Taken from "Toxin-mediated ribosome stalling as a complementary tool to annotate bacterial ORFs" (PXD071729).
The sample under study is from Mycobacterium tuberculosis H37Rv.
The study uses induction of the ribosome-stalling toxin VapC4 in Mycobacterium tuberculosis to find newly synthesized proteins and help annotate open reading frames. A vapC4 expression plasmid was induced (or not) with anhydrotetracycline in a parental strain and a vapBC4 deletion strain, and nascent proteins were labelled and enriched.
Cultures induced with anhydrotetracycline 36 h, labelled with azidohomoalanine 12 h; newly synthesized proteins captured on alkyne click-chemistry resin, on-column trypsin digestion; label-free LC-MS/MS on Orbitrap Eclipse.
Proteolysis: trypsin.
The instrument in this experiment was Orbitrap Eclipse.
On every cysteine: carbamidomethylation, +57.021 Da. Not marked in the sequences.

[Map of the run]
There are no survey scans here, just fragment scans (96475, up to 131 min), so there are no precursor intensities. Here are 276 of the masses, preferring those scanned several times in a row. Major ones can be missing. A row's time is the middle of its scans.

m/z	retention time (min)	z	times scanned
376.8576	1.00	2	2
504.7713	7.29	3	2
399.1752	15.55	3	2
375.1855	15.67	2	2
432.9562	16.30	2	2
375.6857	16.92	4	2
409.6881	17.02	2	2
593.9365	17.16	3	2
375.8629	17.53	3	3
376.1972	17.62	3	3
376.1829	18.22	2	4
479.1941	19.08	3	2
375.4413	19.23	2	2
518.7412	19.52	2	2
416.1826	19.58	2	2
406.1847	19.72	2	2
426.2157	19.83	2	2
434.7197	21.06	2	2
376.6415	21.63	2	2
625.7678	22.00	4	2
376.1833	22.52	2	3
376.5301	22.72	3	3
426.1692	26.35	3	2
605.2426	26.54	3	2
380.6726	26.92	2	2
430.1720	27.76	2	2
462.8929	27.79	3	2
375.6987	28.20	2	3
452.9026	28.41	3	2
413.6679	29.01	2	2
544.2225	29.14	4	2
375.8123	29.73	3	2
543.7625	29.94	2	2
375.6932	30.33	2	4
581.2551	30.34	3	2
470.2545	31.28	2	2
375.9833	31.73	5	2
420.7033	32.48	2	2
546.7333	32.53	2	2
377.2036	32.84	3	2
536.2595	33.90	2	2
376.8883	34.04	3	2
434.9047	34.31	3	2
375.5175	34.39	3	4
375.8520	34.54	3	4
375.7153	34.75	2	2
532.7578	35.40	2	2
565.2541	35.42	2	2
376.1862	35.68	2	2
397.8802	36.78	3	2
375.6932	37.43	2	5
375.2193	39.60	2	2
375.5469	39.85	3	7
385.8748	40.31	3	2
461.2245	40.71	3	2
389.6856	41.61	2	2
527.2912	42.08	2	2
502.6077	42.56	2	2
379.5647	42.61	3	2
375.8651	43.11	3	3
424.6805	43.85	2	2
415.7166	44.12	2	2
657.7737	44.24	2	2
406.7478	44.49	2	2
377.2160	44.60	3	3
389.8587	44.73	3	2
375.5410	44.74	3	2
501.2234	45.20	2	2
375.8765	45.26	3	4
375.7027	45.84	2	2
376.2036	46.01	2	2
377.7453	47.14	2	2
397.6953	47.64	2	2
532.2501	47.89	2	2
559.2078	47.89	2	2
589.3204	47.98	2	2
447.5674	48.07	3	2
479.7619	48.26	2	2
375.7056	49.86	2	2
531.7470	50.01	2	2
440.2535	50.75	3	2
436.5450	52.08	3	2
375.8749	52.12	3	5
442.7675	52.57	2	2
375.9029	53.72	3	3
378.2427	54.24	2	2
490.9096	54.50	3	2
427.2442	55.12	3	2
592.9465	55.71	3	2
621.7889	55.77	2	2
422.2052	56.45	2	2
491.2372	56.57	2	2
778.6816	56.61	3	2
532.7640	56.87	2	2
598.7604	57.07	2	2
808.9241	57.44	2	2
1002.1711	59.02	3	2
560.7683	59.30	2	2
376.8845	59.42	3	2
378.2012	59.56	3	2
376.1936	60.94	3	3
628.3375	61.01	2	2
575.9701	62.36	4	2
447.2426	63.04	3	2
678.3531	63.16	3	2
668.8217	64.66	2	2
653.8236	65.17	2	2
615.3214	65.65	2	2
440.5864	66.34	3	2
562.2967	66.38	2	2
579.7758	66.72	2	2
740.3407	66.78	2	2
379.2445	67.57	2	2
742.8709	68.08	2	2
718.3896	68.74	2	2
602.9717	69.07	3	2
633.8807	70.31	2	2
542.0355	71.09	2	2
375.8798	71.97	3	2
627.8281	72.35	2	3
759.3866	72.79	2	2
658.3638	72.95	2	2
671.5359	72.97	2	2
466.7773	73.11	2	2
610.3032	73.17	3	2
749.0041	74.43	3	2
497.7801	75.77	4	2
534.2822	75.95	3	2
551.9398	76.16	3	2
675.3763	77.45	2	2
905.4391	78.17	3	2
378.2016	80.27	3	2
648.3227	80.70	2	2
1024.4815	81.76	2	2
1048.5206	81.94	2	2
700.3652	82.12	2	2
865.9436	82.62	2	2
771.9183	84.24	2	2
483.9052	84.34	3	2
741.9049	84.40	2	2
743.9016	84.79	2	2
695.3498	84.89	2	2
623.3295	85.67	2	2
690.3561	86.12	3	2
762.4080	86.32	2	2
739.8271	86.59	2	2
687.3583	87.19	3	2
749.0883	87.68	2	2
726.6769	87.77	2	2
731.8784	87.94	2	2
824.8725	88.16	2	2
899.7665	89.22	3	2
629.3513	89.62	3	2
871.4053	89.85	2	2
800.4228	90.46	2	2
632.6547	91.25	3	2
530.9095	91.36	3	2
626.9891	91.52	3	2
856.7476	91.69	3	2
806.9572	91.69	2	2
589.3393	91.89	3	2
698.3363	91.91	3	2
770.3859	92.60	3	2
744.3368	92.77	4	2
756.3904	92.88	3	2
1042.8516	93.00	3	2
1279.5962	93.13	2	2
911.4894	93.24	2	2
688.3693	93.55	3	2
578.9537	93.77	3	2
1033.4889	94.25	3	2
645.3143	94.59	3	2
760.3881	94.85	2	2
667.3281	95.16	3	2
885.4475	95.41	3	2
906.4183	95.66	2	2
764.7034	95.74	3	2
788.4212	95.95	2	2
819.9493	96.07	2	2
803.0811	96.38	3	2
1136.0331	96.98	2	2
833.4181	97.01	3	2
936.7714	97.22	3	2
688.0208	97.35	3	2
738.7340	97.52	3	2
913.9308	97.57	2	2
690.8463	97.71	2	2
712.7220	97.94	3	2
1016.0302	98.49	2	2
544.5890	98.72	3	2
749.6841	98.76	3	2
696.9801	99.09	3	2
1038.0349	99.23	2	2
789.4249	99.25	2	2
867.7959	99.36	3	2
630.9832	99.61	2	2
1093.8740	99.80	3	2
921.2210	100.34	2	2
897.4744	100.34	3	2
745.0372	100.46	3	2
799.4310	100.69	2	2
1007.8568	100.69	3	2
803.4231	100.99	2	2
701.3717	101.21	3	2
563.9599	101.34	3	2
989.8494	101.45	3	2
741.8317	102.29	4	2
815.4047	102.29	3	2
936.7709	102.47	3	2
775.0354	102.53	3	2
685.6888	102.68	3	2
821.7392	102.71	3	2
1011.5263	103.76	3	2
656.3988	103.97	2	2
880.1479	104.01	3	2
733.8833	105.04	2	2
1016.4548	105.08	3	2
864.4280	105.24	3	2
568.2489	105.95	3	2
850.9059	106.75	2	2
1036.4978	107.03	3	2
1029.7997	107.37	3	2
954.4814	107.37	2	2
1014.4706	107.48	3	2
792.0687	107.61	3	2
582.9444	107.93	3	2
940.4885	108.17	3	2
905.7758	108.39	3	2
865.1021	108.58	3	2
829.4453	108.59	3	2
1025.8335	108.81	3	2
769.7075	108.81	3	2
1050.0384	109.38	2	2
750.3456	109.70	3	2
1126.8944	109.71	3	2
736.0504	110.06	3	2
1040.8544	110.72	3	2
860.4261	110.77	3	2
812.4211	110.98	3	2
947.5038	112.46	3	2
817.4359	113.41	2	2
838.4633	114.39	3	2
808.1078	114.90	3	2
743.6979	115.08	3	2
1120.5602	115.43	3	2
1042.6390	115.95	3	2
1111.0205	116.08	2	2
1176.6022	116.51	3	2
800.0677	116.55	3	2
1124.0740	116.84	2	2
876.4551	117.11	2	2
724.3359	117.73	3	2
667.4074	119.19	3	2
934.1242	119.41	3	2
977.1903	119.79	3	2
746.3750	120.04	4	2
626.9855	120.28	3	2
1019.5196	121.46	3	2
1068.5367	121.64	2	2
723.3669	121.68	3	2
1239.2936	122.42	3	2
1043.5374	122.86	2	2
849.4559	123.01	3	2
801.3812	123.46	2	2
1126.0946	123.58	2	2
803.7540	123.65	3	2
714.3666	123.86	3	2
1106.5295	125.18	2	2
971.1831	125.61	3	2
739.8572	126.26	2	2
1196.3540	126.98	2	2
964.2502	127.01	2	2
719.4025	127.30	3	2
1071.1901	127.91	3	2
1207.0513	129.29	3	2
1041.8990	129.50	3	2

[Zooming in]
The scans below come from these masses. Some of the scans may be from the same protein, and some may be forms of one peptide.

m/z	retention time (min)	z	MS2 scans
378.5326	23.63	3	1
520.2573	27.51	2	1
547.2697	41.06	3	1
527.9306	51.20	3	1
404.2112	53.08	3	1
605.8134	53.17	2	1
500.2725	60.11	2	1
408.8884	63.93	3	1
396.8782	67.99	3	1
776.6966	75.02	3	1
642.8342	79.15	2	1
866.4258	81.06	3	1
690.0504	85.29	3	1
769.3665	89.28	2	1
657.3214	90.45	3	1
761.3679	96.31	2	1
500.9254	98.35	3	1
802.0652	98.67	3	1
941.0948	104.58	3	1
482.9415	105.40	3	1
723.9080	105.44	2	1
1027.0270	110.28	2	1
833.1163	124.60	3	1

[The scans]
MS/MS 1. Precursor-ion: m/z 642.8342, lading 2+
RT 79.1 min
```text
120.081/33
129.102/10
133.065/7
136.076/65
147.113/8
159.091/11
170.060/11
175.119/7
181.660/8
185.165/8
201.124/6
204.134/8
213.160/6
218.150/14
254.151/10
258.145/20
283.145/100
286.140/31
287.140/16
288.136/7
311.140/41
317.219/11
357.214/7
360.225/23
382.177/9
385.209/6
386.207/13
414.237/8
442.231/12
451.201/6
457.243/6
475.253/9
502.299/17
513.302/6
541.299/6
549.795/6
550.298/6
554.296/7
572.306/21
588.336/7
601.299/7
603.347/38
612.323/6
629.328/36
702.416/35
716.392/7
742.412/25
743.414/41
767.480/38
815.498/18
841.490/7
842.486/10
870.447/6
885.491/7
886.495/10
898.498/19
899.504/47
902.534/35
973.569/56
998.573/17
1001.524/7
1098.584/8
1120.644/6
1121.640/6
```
Ranked matches:
* WPDGLQAAVEAK 0.90
Protein: Protein translocase subunit SecA 2 (secA2, P9WGP3)
Explained peaks: 147.113 (y1+), 218.150 (y2+), 588.336 (y6+), 716.392 (y7+), 886.495 (y9+), 1001.524 (y10+), 1098.584 (y11+), 549.795 (y11++), 129.102 (y1-H2O+), 201.124 (y2-NH3+), 159.091 (immonium W), 550.298 (y11++ isotope)

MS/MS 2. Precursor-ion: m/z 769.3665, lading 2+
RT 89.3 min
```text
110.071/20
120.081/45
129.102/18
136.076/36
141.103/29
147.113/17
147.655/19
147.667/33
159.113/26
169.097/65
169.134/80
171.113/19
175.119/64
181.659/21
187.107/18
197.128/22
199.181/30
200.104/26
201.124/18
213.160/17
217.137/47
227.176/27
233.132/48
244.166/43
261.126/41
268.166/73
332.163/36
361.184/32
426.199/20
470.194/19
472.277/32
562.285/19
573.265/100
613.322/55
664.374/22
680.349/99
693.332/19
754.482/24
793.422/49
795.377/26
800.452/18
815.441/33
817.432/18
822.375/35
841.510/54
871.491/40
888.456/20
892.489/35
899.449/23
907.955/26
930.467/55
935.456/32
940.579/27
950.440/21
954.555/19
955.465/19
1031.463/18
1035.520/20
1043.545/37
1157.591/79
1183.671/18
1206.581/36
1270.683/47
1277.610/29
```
Ranked matches:
* M[+15.9949]LAGDVIEMATGEGK 0.90
Protein: Protein translocase subunit SecA 2 (secA2, P9WGP3)
Explained peaks: 147.113 (y1+), 562.285 (y6+), 693.332 (y7+), 822.375 (y8+), 935.456 (y9+), 1206.581 (y12+), 1277.610 (y13+), 261.126 (b2+), 332.163 (b3+), 129.102 (y1-H2O+), 187.107 (y2-NH3+), 197.128 (b2-CH4SO+), 268.166 (b3-CH4SO+), 233.132 (a2+)

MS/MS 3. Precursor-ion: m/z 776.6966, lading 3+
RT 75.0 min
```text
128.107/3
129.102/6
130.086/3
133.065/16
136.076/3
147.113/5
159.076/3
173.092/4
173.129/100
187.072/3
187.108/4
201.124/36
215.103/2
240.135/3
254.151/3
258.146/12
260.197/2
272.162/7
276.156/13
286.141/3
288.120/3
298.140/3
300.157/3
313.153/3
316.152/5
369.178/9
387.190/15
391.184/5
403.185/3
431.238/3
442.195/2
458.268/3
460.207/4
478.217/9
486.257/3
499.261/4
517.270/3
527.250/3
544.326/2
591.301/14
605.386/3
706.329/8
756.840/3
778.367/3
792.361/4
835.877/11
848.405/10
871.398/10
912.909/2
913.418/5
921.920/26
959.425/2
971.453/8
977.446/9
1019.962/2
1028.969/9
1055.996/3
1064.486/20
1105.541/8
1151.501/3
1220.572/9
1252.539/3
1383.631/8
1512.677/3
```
Ranked matches:
* SLADVTASAEYDKEAADLSDEK 0.99
Protein: Protein translocase subunit SecA 2 (secA2, P9WGP3)
Explained peaks: 147.113 (y1+), 276.156 (y2+), 391.184 (y3+), 478.217 (y4+), 591.301 (y5+), 706.329 (y6+), 848.405 (y8+), 977.446 (y9+), 1105.541 (y10+), 1220.572 (y11+), 1383.631 (y12+), 1512.677 (y13+), 756.840 (y13++), 792.361 (y14++), 835.877 (y15++), 871.398 (y16++), 921.920 (y17++), 971.453 (y18++), 1028.969 (y19++), 1064.486 (y20++), 201.124 (b2+), 272.162 (b3+), 387.190 (b4+), 486.257 (b5+), 129.102 (y1-H2O+), 130.086 (y1-NH3+), 258.146 (y2-H2O+), 460.207 (y4-H2O+), 912.909 (y17-H2O++), 1019.962 (y19-H2O++), 254.151 (b3-H2O+), 369.178 (b4-H2O+), 173.129 (a2+), 159.076 (internal AS), 173.092 (internal TA), 187.072 (internal AD), 187.108 (internal DV-CO), 215.103 (internal DV), 286.141 (internal ADV), 288.120 (internal SAE), 298.140 (internal DVT-H2O), 300.157 (internal LAD), 316.152 (internal DVT), 136.076 (immonium Y), 913.418 (y17-H2O++ isotope)

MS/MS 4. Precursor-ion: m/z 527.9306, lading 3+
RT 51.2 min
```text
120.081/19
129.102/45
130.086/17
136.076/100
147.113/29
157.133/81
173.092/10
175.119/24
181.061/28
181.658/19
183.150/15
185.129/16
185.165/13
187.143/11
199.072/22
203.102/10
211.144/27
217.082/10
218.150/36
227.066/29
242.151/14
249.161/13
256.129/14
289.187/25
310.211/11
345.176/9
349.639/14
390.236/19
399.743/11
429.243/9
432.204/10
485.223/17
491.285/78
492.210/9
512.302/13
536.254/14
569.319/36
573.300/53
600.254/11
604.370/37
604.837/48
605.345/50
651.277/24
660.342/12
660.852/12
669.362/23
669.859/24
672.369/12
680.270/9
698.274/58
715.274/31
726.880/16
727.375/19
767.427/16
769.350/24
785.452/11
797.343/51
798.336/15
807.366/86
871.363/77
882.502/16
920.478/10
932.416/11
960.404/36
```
Ranked matches:
* EDEADRVYITTAAK 0.99
Protein: Protein translocase subunit SecA 2 (secA2, P9WGP3)
Explained peaks: 147.113 (y1+), 218.150 (y2+), 289.187 (y3+), 390.236 (y4+), 491.285 (y5+), 604.370 (y6+), 767.427 (y7+), 569.319 (y10++), 604.837 (y11++), 669.362 (y12++), 726.880 (y13++), 129.102 (y1-H2O+), 130.086 (y1-NH3+), 660.852 (y12-NH3++), 227.066 (b2-H2O+), 698.274 (b6-H2O+), 349.639 (b6-H2O++), 797.343 (b7-H2O+), 798.336 (b7-NH3+), 960.404 (b8-H2O+), 217.082 (a2+), 173.092 (internal TA), 203.102 (internal TT), 345.176 (internal TTAA), 136.076 (immonium Y), 669.859 (y12++ isotope), 727.375 (y13++ isotope)

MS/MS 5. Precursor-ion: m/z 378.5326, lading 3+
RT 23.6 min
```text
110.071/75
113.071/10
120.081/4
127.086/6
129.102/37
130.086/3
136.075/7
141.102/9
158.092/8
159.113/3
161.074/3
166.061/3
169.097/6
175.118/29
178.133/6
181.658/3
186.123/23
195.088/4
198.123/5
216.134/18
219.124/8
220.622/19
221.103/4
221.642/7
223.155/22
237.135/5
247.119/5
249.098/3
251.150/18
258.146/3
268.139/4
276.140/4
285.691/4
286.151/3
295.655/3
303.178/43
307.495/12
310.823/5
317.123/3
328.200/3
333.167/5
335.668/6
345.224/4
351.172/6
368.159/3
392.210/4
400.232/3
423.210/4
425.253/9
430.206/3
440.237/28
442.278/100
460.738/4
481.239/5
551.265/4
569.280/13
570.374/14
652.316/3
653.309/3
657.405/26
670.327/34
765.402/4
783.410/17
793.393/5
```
Ranked matches:
* NVHLTEHGAR 0.99
Protein: Protein translocase subunit SecA 2 (secA2, P9WGP3)
Explained peaks: 175.118 (y1+), 303.178 (y3+), 440.237 (y4+), 220.622 (y4++), 569.280 (y5+), 670.327 (y6+), 335.668 (y6++), 783.410 (y7+), 392.210 (y7++), 460.738 (y8++), 307.495 (y8+++), 158.092 (y1-NH3+), 286.151 (y3-NH3+), 423.210 (y4-NH3+), 551.265 (y5-H2O+), 276.140 (y5-H2O++), 652.316 (y6-H2O+), 765.402 (y7-H2O+), 333.167 (b3-H2O+), 186.123 (a2+), 195.088 (internal HG), 223.155 (internal HL-CO), 237.135 (internal VH), 251.150 (internal HL), 368.159 (internal TEH), 481.239 (internal HLTE), 110.071 (immonium H)
Probably co-isolated: VSKPGLR/2 at m/z 378.74, with 345.224 (y3+), 442.278 (y4+), 570.374 (y5+), 657.405 (y6+)

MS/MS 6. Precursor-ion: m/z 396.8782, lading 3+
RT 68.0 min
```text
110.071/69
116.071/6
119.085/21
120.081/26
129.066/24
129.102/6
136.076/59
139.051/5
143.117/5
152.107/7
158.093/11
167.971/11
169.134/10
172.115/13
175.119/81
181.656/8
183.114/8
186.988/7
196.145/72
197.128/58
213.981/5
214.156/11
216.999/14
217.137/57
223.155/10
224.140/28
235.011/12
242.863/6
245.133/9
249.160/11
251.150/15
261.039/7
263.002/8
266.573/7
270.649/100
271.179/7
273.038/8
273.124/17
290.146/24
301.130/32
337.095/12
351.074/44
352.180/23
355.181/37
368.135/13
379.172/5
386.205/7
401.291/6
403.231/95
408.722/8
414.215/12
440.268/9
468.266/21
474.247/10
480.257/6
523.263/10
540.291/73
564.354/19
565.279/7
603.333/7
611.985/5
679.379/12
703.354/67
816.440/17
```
Ranked matches:
* QIMLYHLDR 0.99
Protein: Protein translocase subunit SecA 2 (secA2, P9WGP3)
Explained peaks: 175.119 (y1+), 290.146 (y2+), 403.231 (y3+), 540.291 (y4+), 270.649 (y4++), 703.354 (y5+), 352.180 (y5++), 816.440 (y6+), 408.722 (y6++), 474.247 (y7++), 158.093 (y1-NH3+), 273.124 (y2-NH3+), 386.205 (y3-NH3+), 523.263 (y4-NH3+), 224.140 (b2-H2O+), 355.181 (b3-H2O+), 468.266 (b4-H2O+), 214.156 (a2+), 217.137 (internal IM-CO), 223.155 (internal HL-CO), 245.133 (internal IM), 251.150 (internal HL), 301.130 (internal YH), 414.215 (internal LYH), 110.071 (immonium H), 136.076 (immonium Y)

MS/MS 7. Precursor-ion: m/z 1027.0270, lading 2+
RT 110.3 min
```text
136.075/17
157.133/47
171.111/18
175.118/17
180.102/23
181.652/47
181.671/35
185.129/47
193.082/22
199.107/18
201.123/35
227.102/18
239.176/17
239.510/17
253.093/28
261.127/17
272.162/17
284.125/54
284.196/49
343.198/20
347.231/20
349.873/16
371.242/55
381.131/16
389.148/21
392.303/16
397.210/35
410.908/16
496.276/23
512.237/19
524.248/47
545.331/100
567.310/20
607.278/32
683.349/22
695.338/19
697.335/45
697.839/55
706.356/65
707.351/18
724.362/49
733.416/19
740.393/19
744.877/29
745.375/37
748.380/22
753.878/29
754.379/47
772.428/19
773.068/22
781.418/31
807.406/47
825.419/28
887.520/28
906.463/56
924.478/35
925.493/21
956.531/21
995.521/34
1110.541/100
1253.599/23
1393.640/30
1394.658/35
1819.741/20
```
Ranked matches:
* DHSALTVTVADPEGLVAALSS 0.99
Protein: Conserved protein (Rv3032A, I6X630)
Explained peaks: 193.082 (y2+), 253.093 (b2+), 524.248 (b5+), 724.362 (b7+), 825.419 (b8+), 924.478 (b9+), 995.521 (b10+), 1110.541 (b11+), 697.335 (b14++), 753.878 (b15++), 925.493 (y10-H2O+), 607.278 (b6-H2O+), 706.356 (b7-H2O+), 807.406 (b8-H2O+), 906.463 (b9-H2O+), 744.877 (b15-H2O++), 272.162 (internal SAL), 284.125 (internal ADP), 284.196 (internal LVA), 343.198 (internal AALS), 397.210 (internal PEGL), 496.276 (internal PEGLV), 567.310 (internal PEGLVA), 697.839 (b14++ isotope), 745.375 (b15-H2O++ isotope), 754.379 (b15++ isotope)

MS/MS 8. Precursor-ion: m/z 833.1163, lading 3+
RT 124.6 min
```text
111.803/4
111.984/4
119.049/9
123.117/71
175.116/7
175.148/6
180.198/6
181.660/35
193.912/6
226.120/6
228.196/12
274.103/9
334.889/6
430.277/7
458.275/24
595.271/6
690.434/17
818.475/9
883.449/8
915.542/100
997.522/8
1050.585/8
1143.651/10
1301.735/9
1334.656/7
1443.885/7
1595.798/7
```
Ranked matches:
* AAGLLNLDDLAESADIPQFLAIAR 0.90
Protein: Protein translocase subunit SecA 2 (secA2, P9WGP3)
Explained peaks: 175.116 (y1+), 430.277 (y4+), 690.434 (y6+), 818.475 (y7+), 915.542 (y8+), 458.275 (y8++), 1143.651 (y10+), 1301.735 (y12+), 883.449 (b9+), 226.120 (internal PQ), 274.103 (internal SAD)

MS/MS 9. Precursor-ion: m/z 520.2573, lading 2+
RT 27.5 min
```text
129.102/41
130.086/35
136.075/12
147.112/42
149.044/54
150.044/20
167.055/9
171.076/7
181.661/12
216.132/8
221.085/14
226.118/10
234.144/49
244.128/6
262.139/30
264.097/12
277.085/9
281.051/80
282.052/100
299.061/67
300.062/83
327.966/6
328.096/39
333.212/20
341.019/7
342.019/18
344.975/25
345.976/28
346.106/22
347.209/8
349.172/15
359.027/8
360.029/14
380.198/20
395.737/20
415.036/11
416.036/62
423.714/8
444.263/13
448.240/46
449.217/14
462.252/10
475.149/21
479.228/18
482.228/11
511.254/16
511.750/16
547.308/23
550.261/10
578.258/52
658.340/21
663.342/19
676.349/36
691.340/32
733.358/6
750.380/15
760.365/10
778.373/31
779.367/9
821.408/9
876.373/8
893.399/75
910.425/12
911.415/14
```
Ranked matches:
* RYEELSDK 0.99
Protein: Protein translocase subunit SecA 2 (secA2, P9WGP3)
Explained peaks: 147.112 (y1+), 262.139 (y2+), 349.172 (y3+), 462.252 (y4+), 449.217 (b3+), 578.258 (b4+), 691.340 (b5+), 778.373 (b6+), 893.399 (b7+), 129.102 (y1-H2O+), 130.086 (y1-NH3+), 244.128 (y2-H2O+), 760.365 (b6-H2O+), 876.373 (b7-NH3+), 550.261 (a4+), 663.342 (a5+), 750.380 (a6+), 511.254 (parent-H2O++), 136.075 (immonium Y)
Probably co-isolated: ESM[+15.9949]EVDVSK/2 at m/z 520.23, with 234.144 (y2+), 333.212 (y3+), 448.240 (y4+), 547.308 (y5+), 676.349 (y6+)

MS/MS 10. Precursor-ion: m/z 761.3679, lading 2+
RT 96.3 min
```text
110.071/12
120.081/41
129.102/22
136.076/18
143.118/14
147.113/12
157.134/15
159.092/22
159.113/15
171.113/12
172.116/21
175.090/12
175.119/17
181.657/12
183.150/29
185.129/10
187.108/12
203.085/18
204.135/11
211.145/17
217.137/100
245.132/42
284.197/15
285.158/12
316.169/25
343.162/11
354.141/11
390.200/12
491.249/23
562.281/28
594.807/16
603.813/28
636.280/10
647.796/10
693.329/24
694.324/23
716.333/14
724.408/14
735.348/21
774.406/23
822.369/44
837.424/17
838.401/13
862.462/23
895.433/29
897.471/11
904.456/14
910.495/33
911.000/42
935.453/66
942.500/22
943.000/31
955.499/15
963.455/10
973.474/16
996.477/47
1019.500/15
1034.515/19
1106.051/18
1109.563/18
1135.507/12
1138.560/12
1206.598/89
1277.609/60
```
Compared with scan 2, the neutral mass is about 16.00 Da lighter. Shared peaks include that scan's y1+, y6+, y7+, y8+, y9+ and y13+. Shifted by that mass: that scan's b2+ to 245.132, b3+ to 316.169.
Ranked matches:
* MLAGDVIEMATGEGK 0.99
Protein: Protein translocase subunit SecA 2 (secA2, P9WGP3)
Explained peaks: 147.113 (y1+), 204.135 (y2+), 390.200 (y4+), 491.249 (y5+), 562.281 (y6+), 693.329 (y7+), 822.369 (y8+), 935.453 (y9+), 1034.515 (y10+), 1277.609 (y13+), 245.132 (b2+), 316.169 (b3+), 129.102 (y1-H2O+), 187.108 (y2-NH3+), 217.137 (a2+), 343.162 (internal AGDV)
Probably co-isolated: DTHAPNVVGDEWFEGLRPHLPTTGEAAK/4 at m/z 761.88, with 354.141 (b3+), 636.280 (b6+), 735.348 (b7+), 774.406 (y8+), 1135.507 (b11+)

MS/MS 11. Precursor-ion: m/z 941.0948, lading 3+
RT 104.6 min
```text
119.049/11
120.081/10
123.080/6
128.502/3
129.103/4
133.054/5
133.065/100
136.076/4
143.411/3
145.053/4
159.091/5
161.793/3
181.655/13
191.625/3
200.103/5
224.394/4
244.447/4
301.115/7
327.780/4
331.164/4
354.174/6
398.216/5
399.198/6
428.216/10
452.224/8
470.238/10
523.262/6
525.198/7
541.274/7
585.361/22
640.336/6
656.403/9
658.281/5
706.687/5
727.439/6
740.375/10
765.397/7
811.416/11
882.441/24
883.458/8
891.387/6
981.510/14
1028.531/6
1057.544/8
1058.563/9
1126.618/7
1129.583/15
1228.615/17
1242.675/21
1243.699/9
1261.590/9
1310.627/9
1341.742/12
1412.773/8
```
Ranked matches:
* QGDPGSSVFFSSWEDDVVAANLDHNK 0.90
Protein: Protein translocase subunit SecA 2 (secA2, P9WGP3)
Explained peaks: 398.216 (y3+), 740.375 (y6+), 811.416 (y7+), 882.441 (y8+), 981.510 (y9+), 1310.627 (y12+), 301.115 (b3+), 129.103 (y1-H2O+), 525.198 (b6-NH3+), 120.081 (immonium F), 159.091 (immonium W)
Probably co-isolated: AAGAGAAAVLTDWAAPVIEK/2 at m/z 941.51, with 200.103 (b3+), 399.198 (b6+), 470.238 (b7+), 541.274 (b8+), 585.361 (y5+), 656.403 (y6+), 727.439 (y7+), 1129.583 (y10+), 1242.675 (y11+), 1341.742 (y12+), 1412.773 (y13+)

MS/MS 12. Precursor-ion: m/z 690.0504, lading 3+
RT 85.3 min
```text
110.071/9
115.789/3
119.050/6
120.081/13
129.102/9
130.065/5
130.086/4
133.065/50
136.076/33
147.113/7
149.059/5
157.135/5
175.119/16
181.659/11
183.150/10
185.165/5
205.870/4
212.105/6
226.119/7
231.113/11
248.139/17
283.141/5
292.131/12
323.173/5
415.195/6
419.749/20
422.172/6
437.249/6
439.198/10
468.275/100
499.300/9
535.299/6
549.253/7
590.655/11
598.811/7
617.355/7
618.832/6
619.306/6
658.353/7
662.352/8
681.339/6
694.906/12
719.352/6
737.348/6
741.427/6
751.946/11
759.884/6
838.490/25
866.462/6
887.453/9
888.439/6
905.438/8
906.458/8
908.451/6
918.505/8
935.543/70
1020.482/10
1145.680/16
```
Ranked matches:
* QFYQLGVSPIPPNKPNIR 0.99
Protein: Protein translocase subunit SecA 2 (secA2, P9WGP3)
Explained peaks: 175.119 (y1+), 499.300 (y4+), 838.490 (y7+), 419.749 (y7++), 935.543 (y8+), 468.275 (y8++), 1145.680 (y10+), 694.906 (y13++), 439.198 (b3+), 422.172 (b3-NH3+), 719.352 (b6-H2O+), 248.139 (a2+), 212.105 (internal PN), 292.131 (internal YQ), 437.249 (internal PPNK), 120.081 (immonium F), 136.076 (immonium Y)

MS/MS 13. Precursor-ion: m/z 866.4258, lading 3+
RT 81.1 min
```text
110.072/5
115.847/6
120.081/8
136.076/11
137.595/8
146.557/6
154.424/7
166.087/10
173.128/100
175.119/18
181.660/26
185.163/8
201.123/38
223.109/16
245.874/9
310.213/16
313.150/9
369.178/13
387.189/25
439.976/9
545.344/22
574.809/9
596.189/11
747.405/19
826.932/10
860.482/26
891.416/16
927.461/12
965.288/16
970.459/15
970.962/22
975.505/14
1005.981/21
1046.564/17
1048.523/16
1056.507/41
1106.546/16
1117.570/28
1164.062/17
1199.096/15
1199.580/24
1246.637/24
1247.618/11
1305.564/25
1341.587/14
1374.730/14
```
Compared with scan 3, the neutral mass is about 269.19 Da heavier. Shared peaks include scan 3's b2+ and b4+. Shifted by that mass: scan 3's y2+ to 545.344 (y4+ here), y4+ to 747.405 (y6+ here), y5+ to 860.482 (y7+ here), y6+ to 975.505 (y8+ here), y8+ to 1117.570 (y10+ here).
Ranked matches:
* SLADVTASAEYDKEAADLSDEKLR 0.99
Protein: Protein translocase subunit SecA 2 (secA2, P9WGP3)
Explained peaks: 175.119 (y1+), 545.344 (y4+), 747.405 (y6+), 860.482 (y7+), 975.505 (y8+), 1046.564 (y9+), 1117.570 (y10+), 1246.637 (y11+), 1374.730 (y12+), 891.416 (y15++), 970.459 (y17++), 1005.981 (y18++), 1056.507 (y19++), 1199.096 (y22++), 201.123 (b2+), 387.189 (b4+), 369.178 (b4-H2O+), 173.128 (a2+), 136.076 (immonium Y), 970.962 (y17++ isotope)

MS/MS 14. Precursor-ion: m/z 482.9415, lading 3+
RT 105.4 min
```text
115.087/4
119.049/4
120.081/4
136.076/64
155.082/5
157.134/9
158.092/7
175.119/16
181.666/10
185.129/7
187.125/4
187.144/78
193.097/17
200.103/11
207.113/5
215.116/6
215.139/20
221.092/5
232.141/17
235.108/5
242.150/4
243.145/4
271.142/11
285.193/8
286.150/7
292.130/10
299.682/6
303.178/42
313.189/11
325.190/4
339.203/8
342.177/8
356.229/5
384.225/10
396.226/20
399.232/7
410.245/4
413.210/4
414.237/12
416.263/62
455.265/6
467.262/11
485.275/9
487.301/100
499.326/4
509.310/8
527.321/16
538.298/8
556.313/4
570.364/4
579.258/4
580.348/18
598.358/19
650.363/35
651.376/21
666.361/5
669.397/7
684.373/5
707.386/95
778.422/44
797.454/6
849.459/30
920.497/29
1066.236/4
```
Ranked matches:
* TLAGAIAAAGYALAGR 0.99
Protein: Protein translocase subunit SecA 2 (secA2, P9WGP3)
Explained peaks: 175.119 (y1+), 232.141 (y2+), 303.178 (y3+), 416.263 (y4+), 487.301 (y5+), 650.363 (y6+), 707.386 (y7+), 778.422 (y8+), 849.459 (y9+), 920.497 (y10+), 215.139 (b2+), 414.237 (b5+), 527.321 (b6+), 598.358 (b7+), 669.397 (b8+), 797.454 (b10+), 158.092 (y1-NH3+), 215.116 (y2-NH3+), 286.150 (y3-NH3+), 399.232 (y4-NH3+), 325.190 (b4-H2O+), 396.226 (b5-H2O+), 509.310 (b6-H2O+), 580.348 (b7-H2O+), 187.144 (a2+), 499.326 (a6+), 570.364 (a7+), 157.134 (internal LA-CO), 185.129 (internal LA), 193.097 (internal GY-CO), 200.103 (internal AGA), 207.113 (internal YA-CO), 221.092 (internal GY), 235.108 (internal YA), 242.150 (internal LAG), 271.142 (internal AAAG), 292.130 (internal AGY), 313.189 (internal LAGA), 136.076 (immonium Y)

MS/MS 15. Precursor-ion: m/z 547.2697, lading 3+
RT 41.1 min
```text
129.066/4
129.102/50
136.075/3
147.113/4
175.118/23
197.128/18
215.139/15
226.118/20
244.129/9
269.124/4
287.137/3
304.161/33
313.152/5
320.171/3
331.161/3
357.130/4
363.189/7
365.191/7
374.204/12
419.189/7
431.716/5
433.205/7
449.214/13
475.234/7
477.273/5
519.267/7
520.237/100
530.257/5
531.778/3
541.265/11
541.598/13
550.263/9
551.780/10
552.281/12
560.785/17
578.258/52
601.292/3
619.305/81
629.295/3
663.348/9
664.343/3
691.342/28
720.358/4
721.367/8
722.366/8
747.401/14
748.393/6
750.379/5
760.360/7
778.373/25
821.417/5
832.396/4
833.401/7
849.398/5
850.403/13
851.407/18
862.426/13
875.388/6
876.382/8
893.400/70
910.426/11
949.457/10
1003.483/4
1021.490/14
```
Relative to scan 9, the neutral mass is about 600.29 Da heavier. Recurring here: scan 9's b3+, b4+, b5+, b6+ and b7+. Moved by the same mass: scan 9's y1+ to 747.401 (y6+ here), y2+ to 862.426 (y7+ here), y3+ to 949.457 (y8+ here).
Ranked matches:
* RYEELSDKVSEER 0.99
Protein: Protein translocase subunit SecA 2 (secA2, P9WGP3)
Explained peaks: 175.118 (y1+), 304.161 (y2+), 433.205 (y3+), 520.237 (y4+), 619.305 (y5+), 747.401 (y6+), 374.204 (y6++), 862.426 (y7+), 431.716 (y7++), 949.457 (y8+), 475.234 (y8++), 531.778 (y9++), 320.171 (b2+), 449.214 (b3+), 578.258 (b4+), 691.342 (b5+), 778.373 (b6+), 893.400 (b7+), 1021.490 (b8+), 560.785 (b9++), 287.137 (y2-NH3+), 601.292 (y5-H2O+), 760.360 (b6-H2O+), 875.388 (b7-H2O+), 876.382 (b7-NH3+), 1003.483 (b8-H2O+), 551.780 (b9-H2O++), 550.263 (a4+), 663.348 (a5+), 750.379 (a6+), 541.265 (parent-H2O+++), 541.598 (parent-NH3+++), 244.129 (internal DK), 313.152 (internal SDK-H2O), 331.161 (internal SDK), 136.075 (immonium Y), 552.281 (b9-H2O++ isotope)

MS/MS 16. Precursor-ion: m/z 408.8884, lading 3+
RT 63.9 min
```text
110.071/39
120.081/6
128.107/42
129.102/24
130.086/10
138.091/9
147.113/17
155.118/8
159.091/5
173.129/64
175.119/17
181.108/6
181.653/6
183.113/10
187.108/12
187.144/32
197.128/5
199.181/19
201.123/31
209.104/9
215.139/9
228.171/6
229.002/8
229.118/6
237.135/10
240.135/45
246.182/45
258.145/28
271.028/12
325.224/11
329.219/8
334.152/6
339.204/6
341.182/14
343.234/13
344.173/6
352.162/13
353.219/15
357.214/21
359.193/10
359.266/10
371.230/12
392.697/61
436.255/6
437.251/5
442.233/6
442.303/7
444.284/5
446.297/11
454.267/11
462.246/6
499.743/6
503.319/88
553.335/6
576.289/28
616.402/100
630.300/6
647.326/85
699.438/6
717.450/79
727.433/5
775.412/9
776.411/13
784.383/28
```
Ranked matches:
* LLDVHANTWR 0.99
Protein: Protein translocase subunit SecA 2 (secA2, P9WGP3)
Explained peaks: 175.119 (y1+), 462.246 (y3+), 576.289 (y4+), 647.326 (y5+), 784.383 (y6+), 392.697 (y6++), 442.233 (y7++), 499.743 (y8++), 344.173 (y2-NH3+), 630.300 (y5-NH3+), 199.181 (a2+), 352.162 (internal DVH), 110.071 (immonium H), 159.091 (immonium W)
Probably co-isolated: VTIGSIVK/2 at m/z 408.76, with 147.113 (y1+), 201.123 (b2+), 246.182 (y2+), 359.266 (y3+), 371.230 (b4+), 446.297 (y4+), 503.319 (y5+), 616.402 (y6+), 717.450 (y7+)

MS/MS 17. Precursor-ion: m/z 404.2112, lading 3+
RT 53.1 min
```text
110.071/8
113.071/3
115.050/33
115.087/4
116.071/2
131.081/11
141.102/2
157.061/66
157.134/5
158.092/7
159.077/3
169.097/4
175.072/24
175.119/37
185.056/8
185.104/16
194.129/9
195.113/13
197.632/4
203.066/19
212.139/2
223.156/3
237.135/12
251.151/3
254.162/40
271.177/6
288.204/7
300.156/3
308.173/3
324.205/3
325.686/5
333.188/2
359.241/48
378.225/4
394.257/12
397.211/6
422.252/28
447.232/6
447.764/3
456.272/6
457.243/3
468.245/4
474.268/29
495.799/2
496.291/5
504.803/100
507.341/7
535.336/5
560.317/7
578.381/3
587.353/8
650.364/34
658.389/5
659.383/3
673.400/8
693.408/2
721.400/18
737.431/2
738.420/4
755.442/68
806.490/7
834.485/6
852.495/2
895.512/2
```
Ranked matches:
* DDAVHLINASR 0.90
Protein: Protein translocase subunit SecA 2 (secA2, P9WGP3)
Explained peaks: 175.119 (y1+), 333.188 (y3+), 447.232 (y4+), 560.317 (y5+), 673.400 (y6+), 158.092 (y1-NH3+), 203.066 (a2+), 110.071 (immonium H)
Probably co-isolated: SDPRPALDAIR/3 at m/z 404.22, with 288.204 (y2+), 359.241 (y3+), 474.268 (y4+), 587.353 (y5+), 658.389 (y6+), 755.442 (y7+)

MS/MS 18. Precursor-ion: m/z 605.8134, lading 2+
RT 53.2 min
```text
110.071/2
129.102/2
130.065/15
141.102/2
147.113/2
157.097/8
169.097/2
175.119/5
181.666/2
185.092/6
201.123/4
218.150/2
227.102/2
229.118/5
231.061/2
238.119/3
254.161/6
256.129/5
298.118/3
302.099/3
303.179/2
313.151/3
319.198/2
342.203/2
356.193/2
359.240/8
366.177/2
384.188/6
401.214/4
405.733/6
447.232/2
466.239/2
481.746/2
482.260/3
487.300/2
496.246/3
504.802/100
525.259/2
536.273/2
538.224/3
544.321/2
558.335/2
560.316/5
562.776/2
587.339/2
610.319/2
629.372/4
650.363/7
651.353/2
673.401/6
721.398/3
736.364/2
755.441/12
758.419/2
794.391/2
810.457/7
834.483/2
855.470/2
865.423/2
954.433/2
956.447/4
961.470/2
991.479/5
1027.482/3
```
The same neutral mass as scan 17, at another charge and at about the same time. Shared peaks include scan 17's y1+, y4+, y5+ and y6+.
Ranked matches:
* DDAVHLINASR 0.90
Protein: Protein translocase subunit SecA 2 (secA2, P9WGP3)
Explained peaks: 175.119 (y1+), 447.232 (y4+), 560.316 (y5+), 673.401 (y6+), 810.457 (y7+), 405.733 (y7++), 231.061 (b2+), 302.099 (b3+), 538.224 (b5+), 466.239 (b9-H2O++), 110.071 (immonium H)

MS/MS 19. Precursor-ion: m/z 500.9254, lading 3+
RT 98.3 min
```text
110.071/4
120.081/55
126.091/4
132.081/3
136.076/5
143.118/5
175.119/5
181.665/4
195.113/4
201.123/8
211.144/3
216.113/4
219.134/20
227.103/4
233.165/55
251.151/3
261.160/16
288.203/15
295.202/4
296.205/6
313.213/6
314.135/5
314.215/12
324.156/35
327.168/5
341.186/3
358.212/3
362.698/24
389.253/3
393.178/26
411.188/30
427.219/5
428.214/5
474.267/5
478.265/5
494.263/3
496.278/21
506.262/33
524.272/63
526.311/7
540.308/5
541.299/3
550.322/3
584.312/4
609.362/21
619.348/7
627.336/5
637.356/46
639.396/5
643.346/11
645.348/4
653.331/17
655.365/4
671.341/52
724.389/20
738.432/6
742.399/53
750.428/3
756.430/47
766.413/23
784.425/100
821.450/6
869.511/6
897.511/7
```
Ranked matches:
* GWADHLAYLADIR 0.90
Protein: Protein translocase subunit SecA 2 (secA2, P9WGP3)
Explained peaks: 175.119 (y1+), 288.203 (y2+), 474.267 (y4+), 821.450 (y7+), 216.113 (a2+), 110.071 (immonium H), 136.076 (immonium Y)
Probably co-isolated: FLPPESLLS/2 at m/z 501.78, with 219.134 (y2+), 261.160 (b2+), 358.212 (b3+), 584.312 (b5+), 645.348 (y6+), 671.341 (b6+), 742.399 (y7+), 784.425 (b7+), 897.511 (b8+)

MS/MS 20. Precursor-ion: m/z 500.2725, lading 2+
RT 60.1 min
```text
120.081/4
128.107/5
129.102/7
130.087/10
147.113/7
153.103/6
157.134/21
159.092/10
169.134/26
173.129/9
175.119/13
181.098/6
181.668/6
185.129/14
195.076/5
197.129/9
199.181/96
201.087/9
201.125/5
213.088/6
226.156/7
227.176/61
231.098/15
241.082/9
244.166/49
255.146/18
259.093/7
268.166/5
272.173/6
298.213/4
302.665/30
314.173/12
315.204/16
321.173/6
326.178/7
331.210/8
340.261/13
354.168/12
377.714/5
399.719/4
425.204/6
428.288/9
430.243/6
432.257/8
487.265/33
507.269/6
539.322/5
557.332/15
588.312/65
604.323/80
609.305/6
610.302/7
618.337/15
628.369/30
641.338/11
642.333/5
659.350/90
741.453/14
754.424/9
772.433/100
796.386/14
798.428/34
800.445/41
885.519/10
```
Ranked matches:
* EELAELAPK 0.99
Protein: Protein translocase subunit SecA 2 (secA2, P9WGP3)
Explained peaks: 147.113 (y1+), 244.166 (y2+), 315.204 (y3+), 428.288 (y4+), 557.332 (y5+), 628.369 (y6+), 741.453 (y7+), 259.093 (b2+), 129.102 (y1-H2O+), 130.087 (y1-NH3+), 226.156 (y2-H2O+), 539.322 (y5-H2O+), 241.082 (b2-H2O+), 354.168 (b3-H2O+), 425.204 (b4-H2O+), 231.098 (a2+)
Probably co-isolated: LLLATGSAPR/2 at m/z 499.80, with 175.119 (y1+), 227.176 (b2+), 272.173 (y2+), 340.261 (b3+), 430.243 (y4+), 487.265 (y5+), 588.312 (y6+), 659.350 (y7+), 772.433 (y8+), 885.519 (y9+)

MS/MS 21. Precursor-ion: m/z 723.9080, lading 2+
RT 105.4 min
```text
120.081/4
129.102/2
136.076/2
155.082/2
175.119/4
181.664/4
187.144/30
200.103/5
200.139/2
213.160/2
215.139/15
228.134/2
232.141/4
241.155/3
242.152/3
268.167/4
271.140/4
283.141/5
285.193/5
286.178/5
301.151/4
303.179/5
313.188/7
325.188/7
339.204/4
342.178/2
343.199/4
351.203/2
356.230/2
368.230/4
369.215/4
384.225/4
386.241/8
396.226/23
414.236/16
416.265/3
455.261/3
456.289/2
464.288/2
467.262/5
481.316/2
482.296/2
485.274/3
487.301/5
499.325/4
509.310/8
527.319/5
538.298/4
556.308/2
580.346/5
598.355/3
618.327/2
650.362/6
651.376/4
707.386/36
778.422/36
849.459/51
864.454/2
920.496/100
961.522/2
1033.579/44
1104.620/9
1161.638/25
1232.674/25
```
The same neutral mass as scan 14, in a different charge state and at about the same time. Recurring here: scan 14's y3+, y4+, y5+, y6+, y7+, y8+, y9+ and y10+.
Ranked matches:
* TLAGAIAAAGYALAGR 0.99
Protein: Protein translocase subunit SecA 2 (secA2, P9WGP3)
Explained peaks: 175.119 (y1+), 232.141 (y2+), 303.179 (y3+), 416.265 (y4+), 487.301 (y5+), 650.362 (y6+), 707.386 (y7+), 778.422 (y8+), 849.459 (y9+), 920.496 (y10+), 1033.579 (y11+), 1104.620 (y12+), 1161.638 (y13+), 1232.674 (y14+), 215.139 (b2+), 286.178 (b3+), 343.199 (b4+), 414.236 (b5+), 527.319 (b6+), 598.355 (b7+), 268.167 (b3-H2O+), 325.188 (b4-H2O+), 396.226 (b5-H2O+), 509.310 (b6-H2O+), 580.346 (b7-H2O+), 187.144 (a2+), 386.241 (a5+), 499.325 (a6+), 200.103 (internal AGA), 242.152 (internal LAG), 271.140 (internal AAAG), 313.188 (internal LAGA), 136.076 (immonium Y)

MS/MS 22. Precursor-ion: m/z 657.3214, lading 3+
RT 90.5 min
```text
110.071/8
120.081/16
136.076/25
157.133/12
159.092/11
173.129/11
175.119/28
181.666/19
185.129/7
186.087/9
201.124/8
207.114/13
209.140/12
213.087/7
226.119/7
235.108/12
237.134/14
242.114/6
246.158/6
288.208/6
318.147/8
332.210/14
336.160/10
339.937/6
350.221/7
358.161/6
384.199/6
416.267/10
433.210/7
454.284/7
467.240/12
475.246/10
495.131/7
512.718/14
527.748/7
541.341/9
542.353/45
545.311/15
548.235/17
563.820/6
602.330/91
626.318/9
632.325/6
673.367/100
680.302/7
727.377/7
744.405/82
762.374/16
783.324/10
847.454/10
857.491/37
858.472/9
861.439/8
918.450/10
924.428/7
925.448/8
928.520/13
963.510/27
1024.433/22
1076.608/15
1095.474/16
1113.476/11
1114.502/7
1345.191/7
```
Ranked matches:
* YATVCGMTGTALAAGEQLR 0.99
Protein: Protein translocase subunit SecA 2 (secA2, P9WGP3)
Explained peaks: 175.119 (y1+), 288.208 (y2+), 416.267 (y3+), 545.311 (y4+), 602.330 (y5+), 673.367 (y6+), 744.405 (y7+), 857.491 (y8+), 928.520 (y9+), 235.108 (b2+), 336.160 (b3+), 783.324 (b7+), 1113.476 (b11+), 727.377 (y7-NH3+), 318.147 (b3-H2O+), 1024.433 (b10-H2O+), 1095.474 (b11-H2O+), 207.114 (a2+), 157.133 (internal AL-CO), 173.129 (internal TV-CO), 185.129 (internal AL), 201.124 (internal TV), 136.076 (immonium Y)

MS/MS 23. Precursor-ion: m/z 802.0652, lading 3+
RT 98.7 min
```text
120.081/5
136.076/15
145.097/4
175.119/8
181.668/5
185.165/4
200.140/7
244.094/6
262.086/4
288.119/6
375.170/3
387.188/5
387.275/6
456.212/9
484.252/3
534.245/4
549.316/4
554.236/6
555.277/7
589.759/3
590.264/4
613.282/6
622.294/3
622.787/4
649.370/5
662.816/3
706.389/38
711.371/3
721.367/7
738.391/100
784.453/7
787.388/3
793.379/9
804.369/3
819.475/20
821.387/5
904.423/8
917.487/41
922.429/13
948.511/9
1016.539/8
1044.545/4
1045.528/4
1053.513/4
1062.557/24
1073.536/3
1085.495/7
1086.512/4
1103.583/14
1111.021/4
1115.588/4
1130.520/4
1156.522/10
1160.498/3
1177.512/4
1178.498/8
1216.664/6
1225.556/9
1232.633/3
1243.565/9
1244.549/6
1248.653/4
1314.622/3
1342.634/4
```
Ranked matches:
* TAYDRDVTYASVNEIGFDVLR 0.99
Protein: Protein translocase subunit SecA 2 (secA2, P9WGP3)
Explained peaks: 175.119 (y1+), 387.275 (y3+), 649.370 (y5+), 706.389 (y6+), 819.475 (y7+), 948.511 (y8+), 1062.557 (y9+), 1248.653 (y11+), 821.387 (b7+), 922.429 (b8+), 1085.495 (b9+), 1156.522 (b10+), 1243.565 (b11+), 1342.634 (b12+), 1044.545 (y9-H2O+), 1045.528 (y9-NH3+), 590.264 (b5-NH3+), 904.423 (b8-H2O+), 534.245 (b9-H2O++), 1225.556 (b11-H2O+), 613.282 (b11-H2O++), 662.816 (b12-H2O++), 145.097 (a2+), 244.094 (internal NE), 120.081 (immonium F), 136.076 (immonium Y)
Probably co-isolated: TGEVLSVPVGDGFLGR/2 at m/z 801.93, with 288.119 (b3+), 387.188 (b4+), 549.316 (y5+), 721.367 (y7+), 917.487 (y9+), 1103.583 (y11+), 1216.664 (y12+)

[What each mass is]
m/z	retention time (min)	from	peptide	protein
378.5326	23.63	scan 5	NVHLTEHGAR	secA2
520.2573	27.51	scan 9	RYEELSDK	secA2
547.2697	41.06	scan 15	RYEELSDKVSEER	secA2
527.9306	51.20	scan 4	EDEADRVYITTAAK	secA2
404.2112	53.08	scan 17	DDAVHLINASR	secA2
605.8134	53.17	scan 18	DDAVHLINASR	secA2
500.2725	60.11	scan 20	EELAELAPK	secA2
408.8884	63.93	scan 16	LLDVHANTWR	secA2
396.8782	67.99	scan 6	QIMLYHLDR	secA2
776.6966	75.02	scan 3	SLADVTASAEYDKEAADLSDEK	secA2
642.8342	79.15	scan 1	WPDGLQAAVEAK	secA2
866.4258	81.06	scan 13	SLADVTASAEYDKEAADLSDEKLR	secA2
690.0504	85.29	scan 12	QFYQLGVSPIPPNKPNIR	secA2
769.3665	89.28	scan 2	M[+15.9949]LAGDVIEMATGEGK	secA2
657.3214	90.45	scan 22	YATVCGMTGTALAAGEQLR	secA2
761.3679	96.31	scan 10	MLAGDVIEMATGEGK	secA2
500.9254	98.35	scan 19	GWADHLAYLADIR	secA2
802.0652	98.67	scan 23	TAYDRDVTYASVNEIGFDVLR	secA2
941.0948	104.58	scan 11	QGDPGSSVFFSSWEDDVVAANLDHNK	secA2
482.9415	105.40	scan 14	TLAGAIAAAGYALAGR	secA2
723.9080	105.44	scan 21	TLAGAIAAAGYALAGR	secA2
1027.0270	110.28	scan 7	DHSALTVTVADPEGLVAALSS	Conserved protein (I6X630)
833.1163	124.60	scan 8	AAGLLNLDDLAESADIPQFLAIAR	secA2

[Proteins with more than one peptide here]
- Scans 1, 2, 3, 4, 5, 6, 8, 9, 10, 11, 12, 13, 14, 15, 16, 17, 18, 19, 20, 21, 22 and 23: 19 peptides of Protein translocase subunit SecA 2 (secA2, P9WGP3). These scans cover residues 61-84, 86-109, 131-161, 205-225, 300-309, 353-363, 372-383, 407-457, 579-604, 635-644, 671-692 and 699-720 of its 808 residues.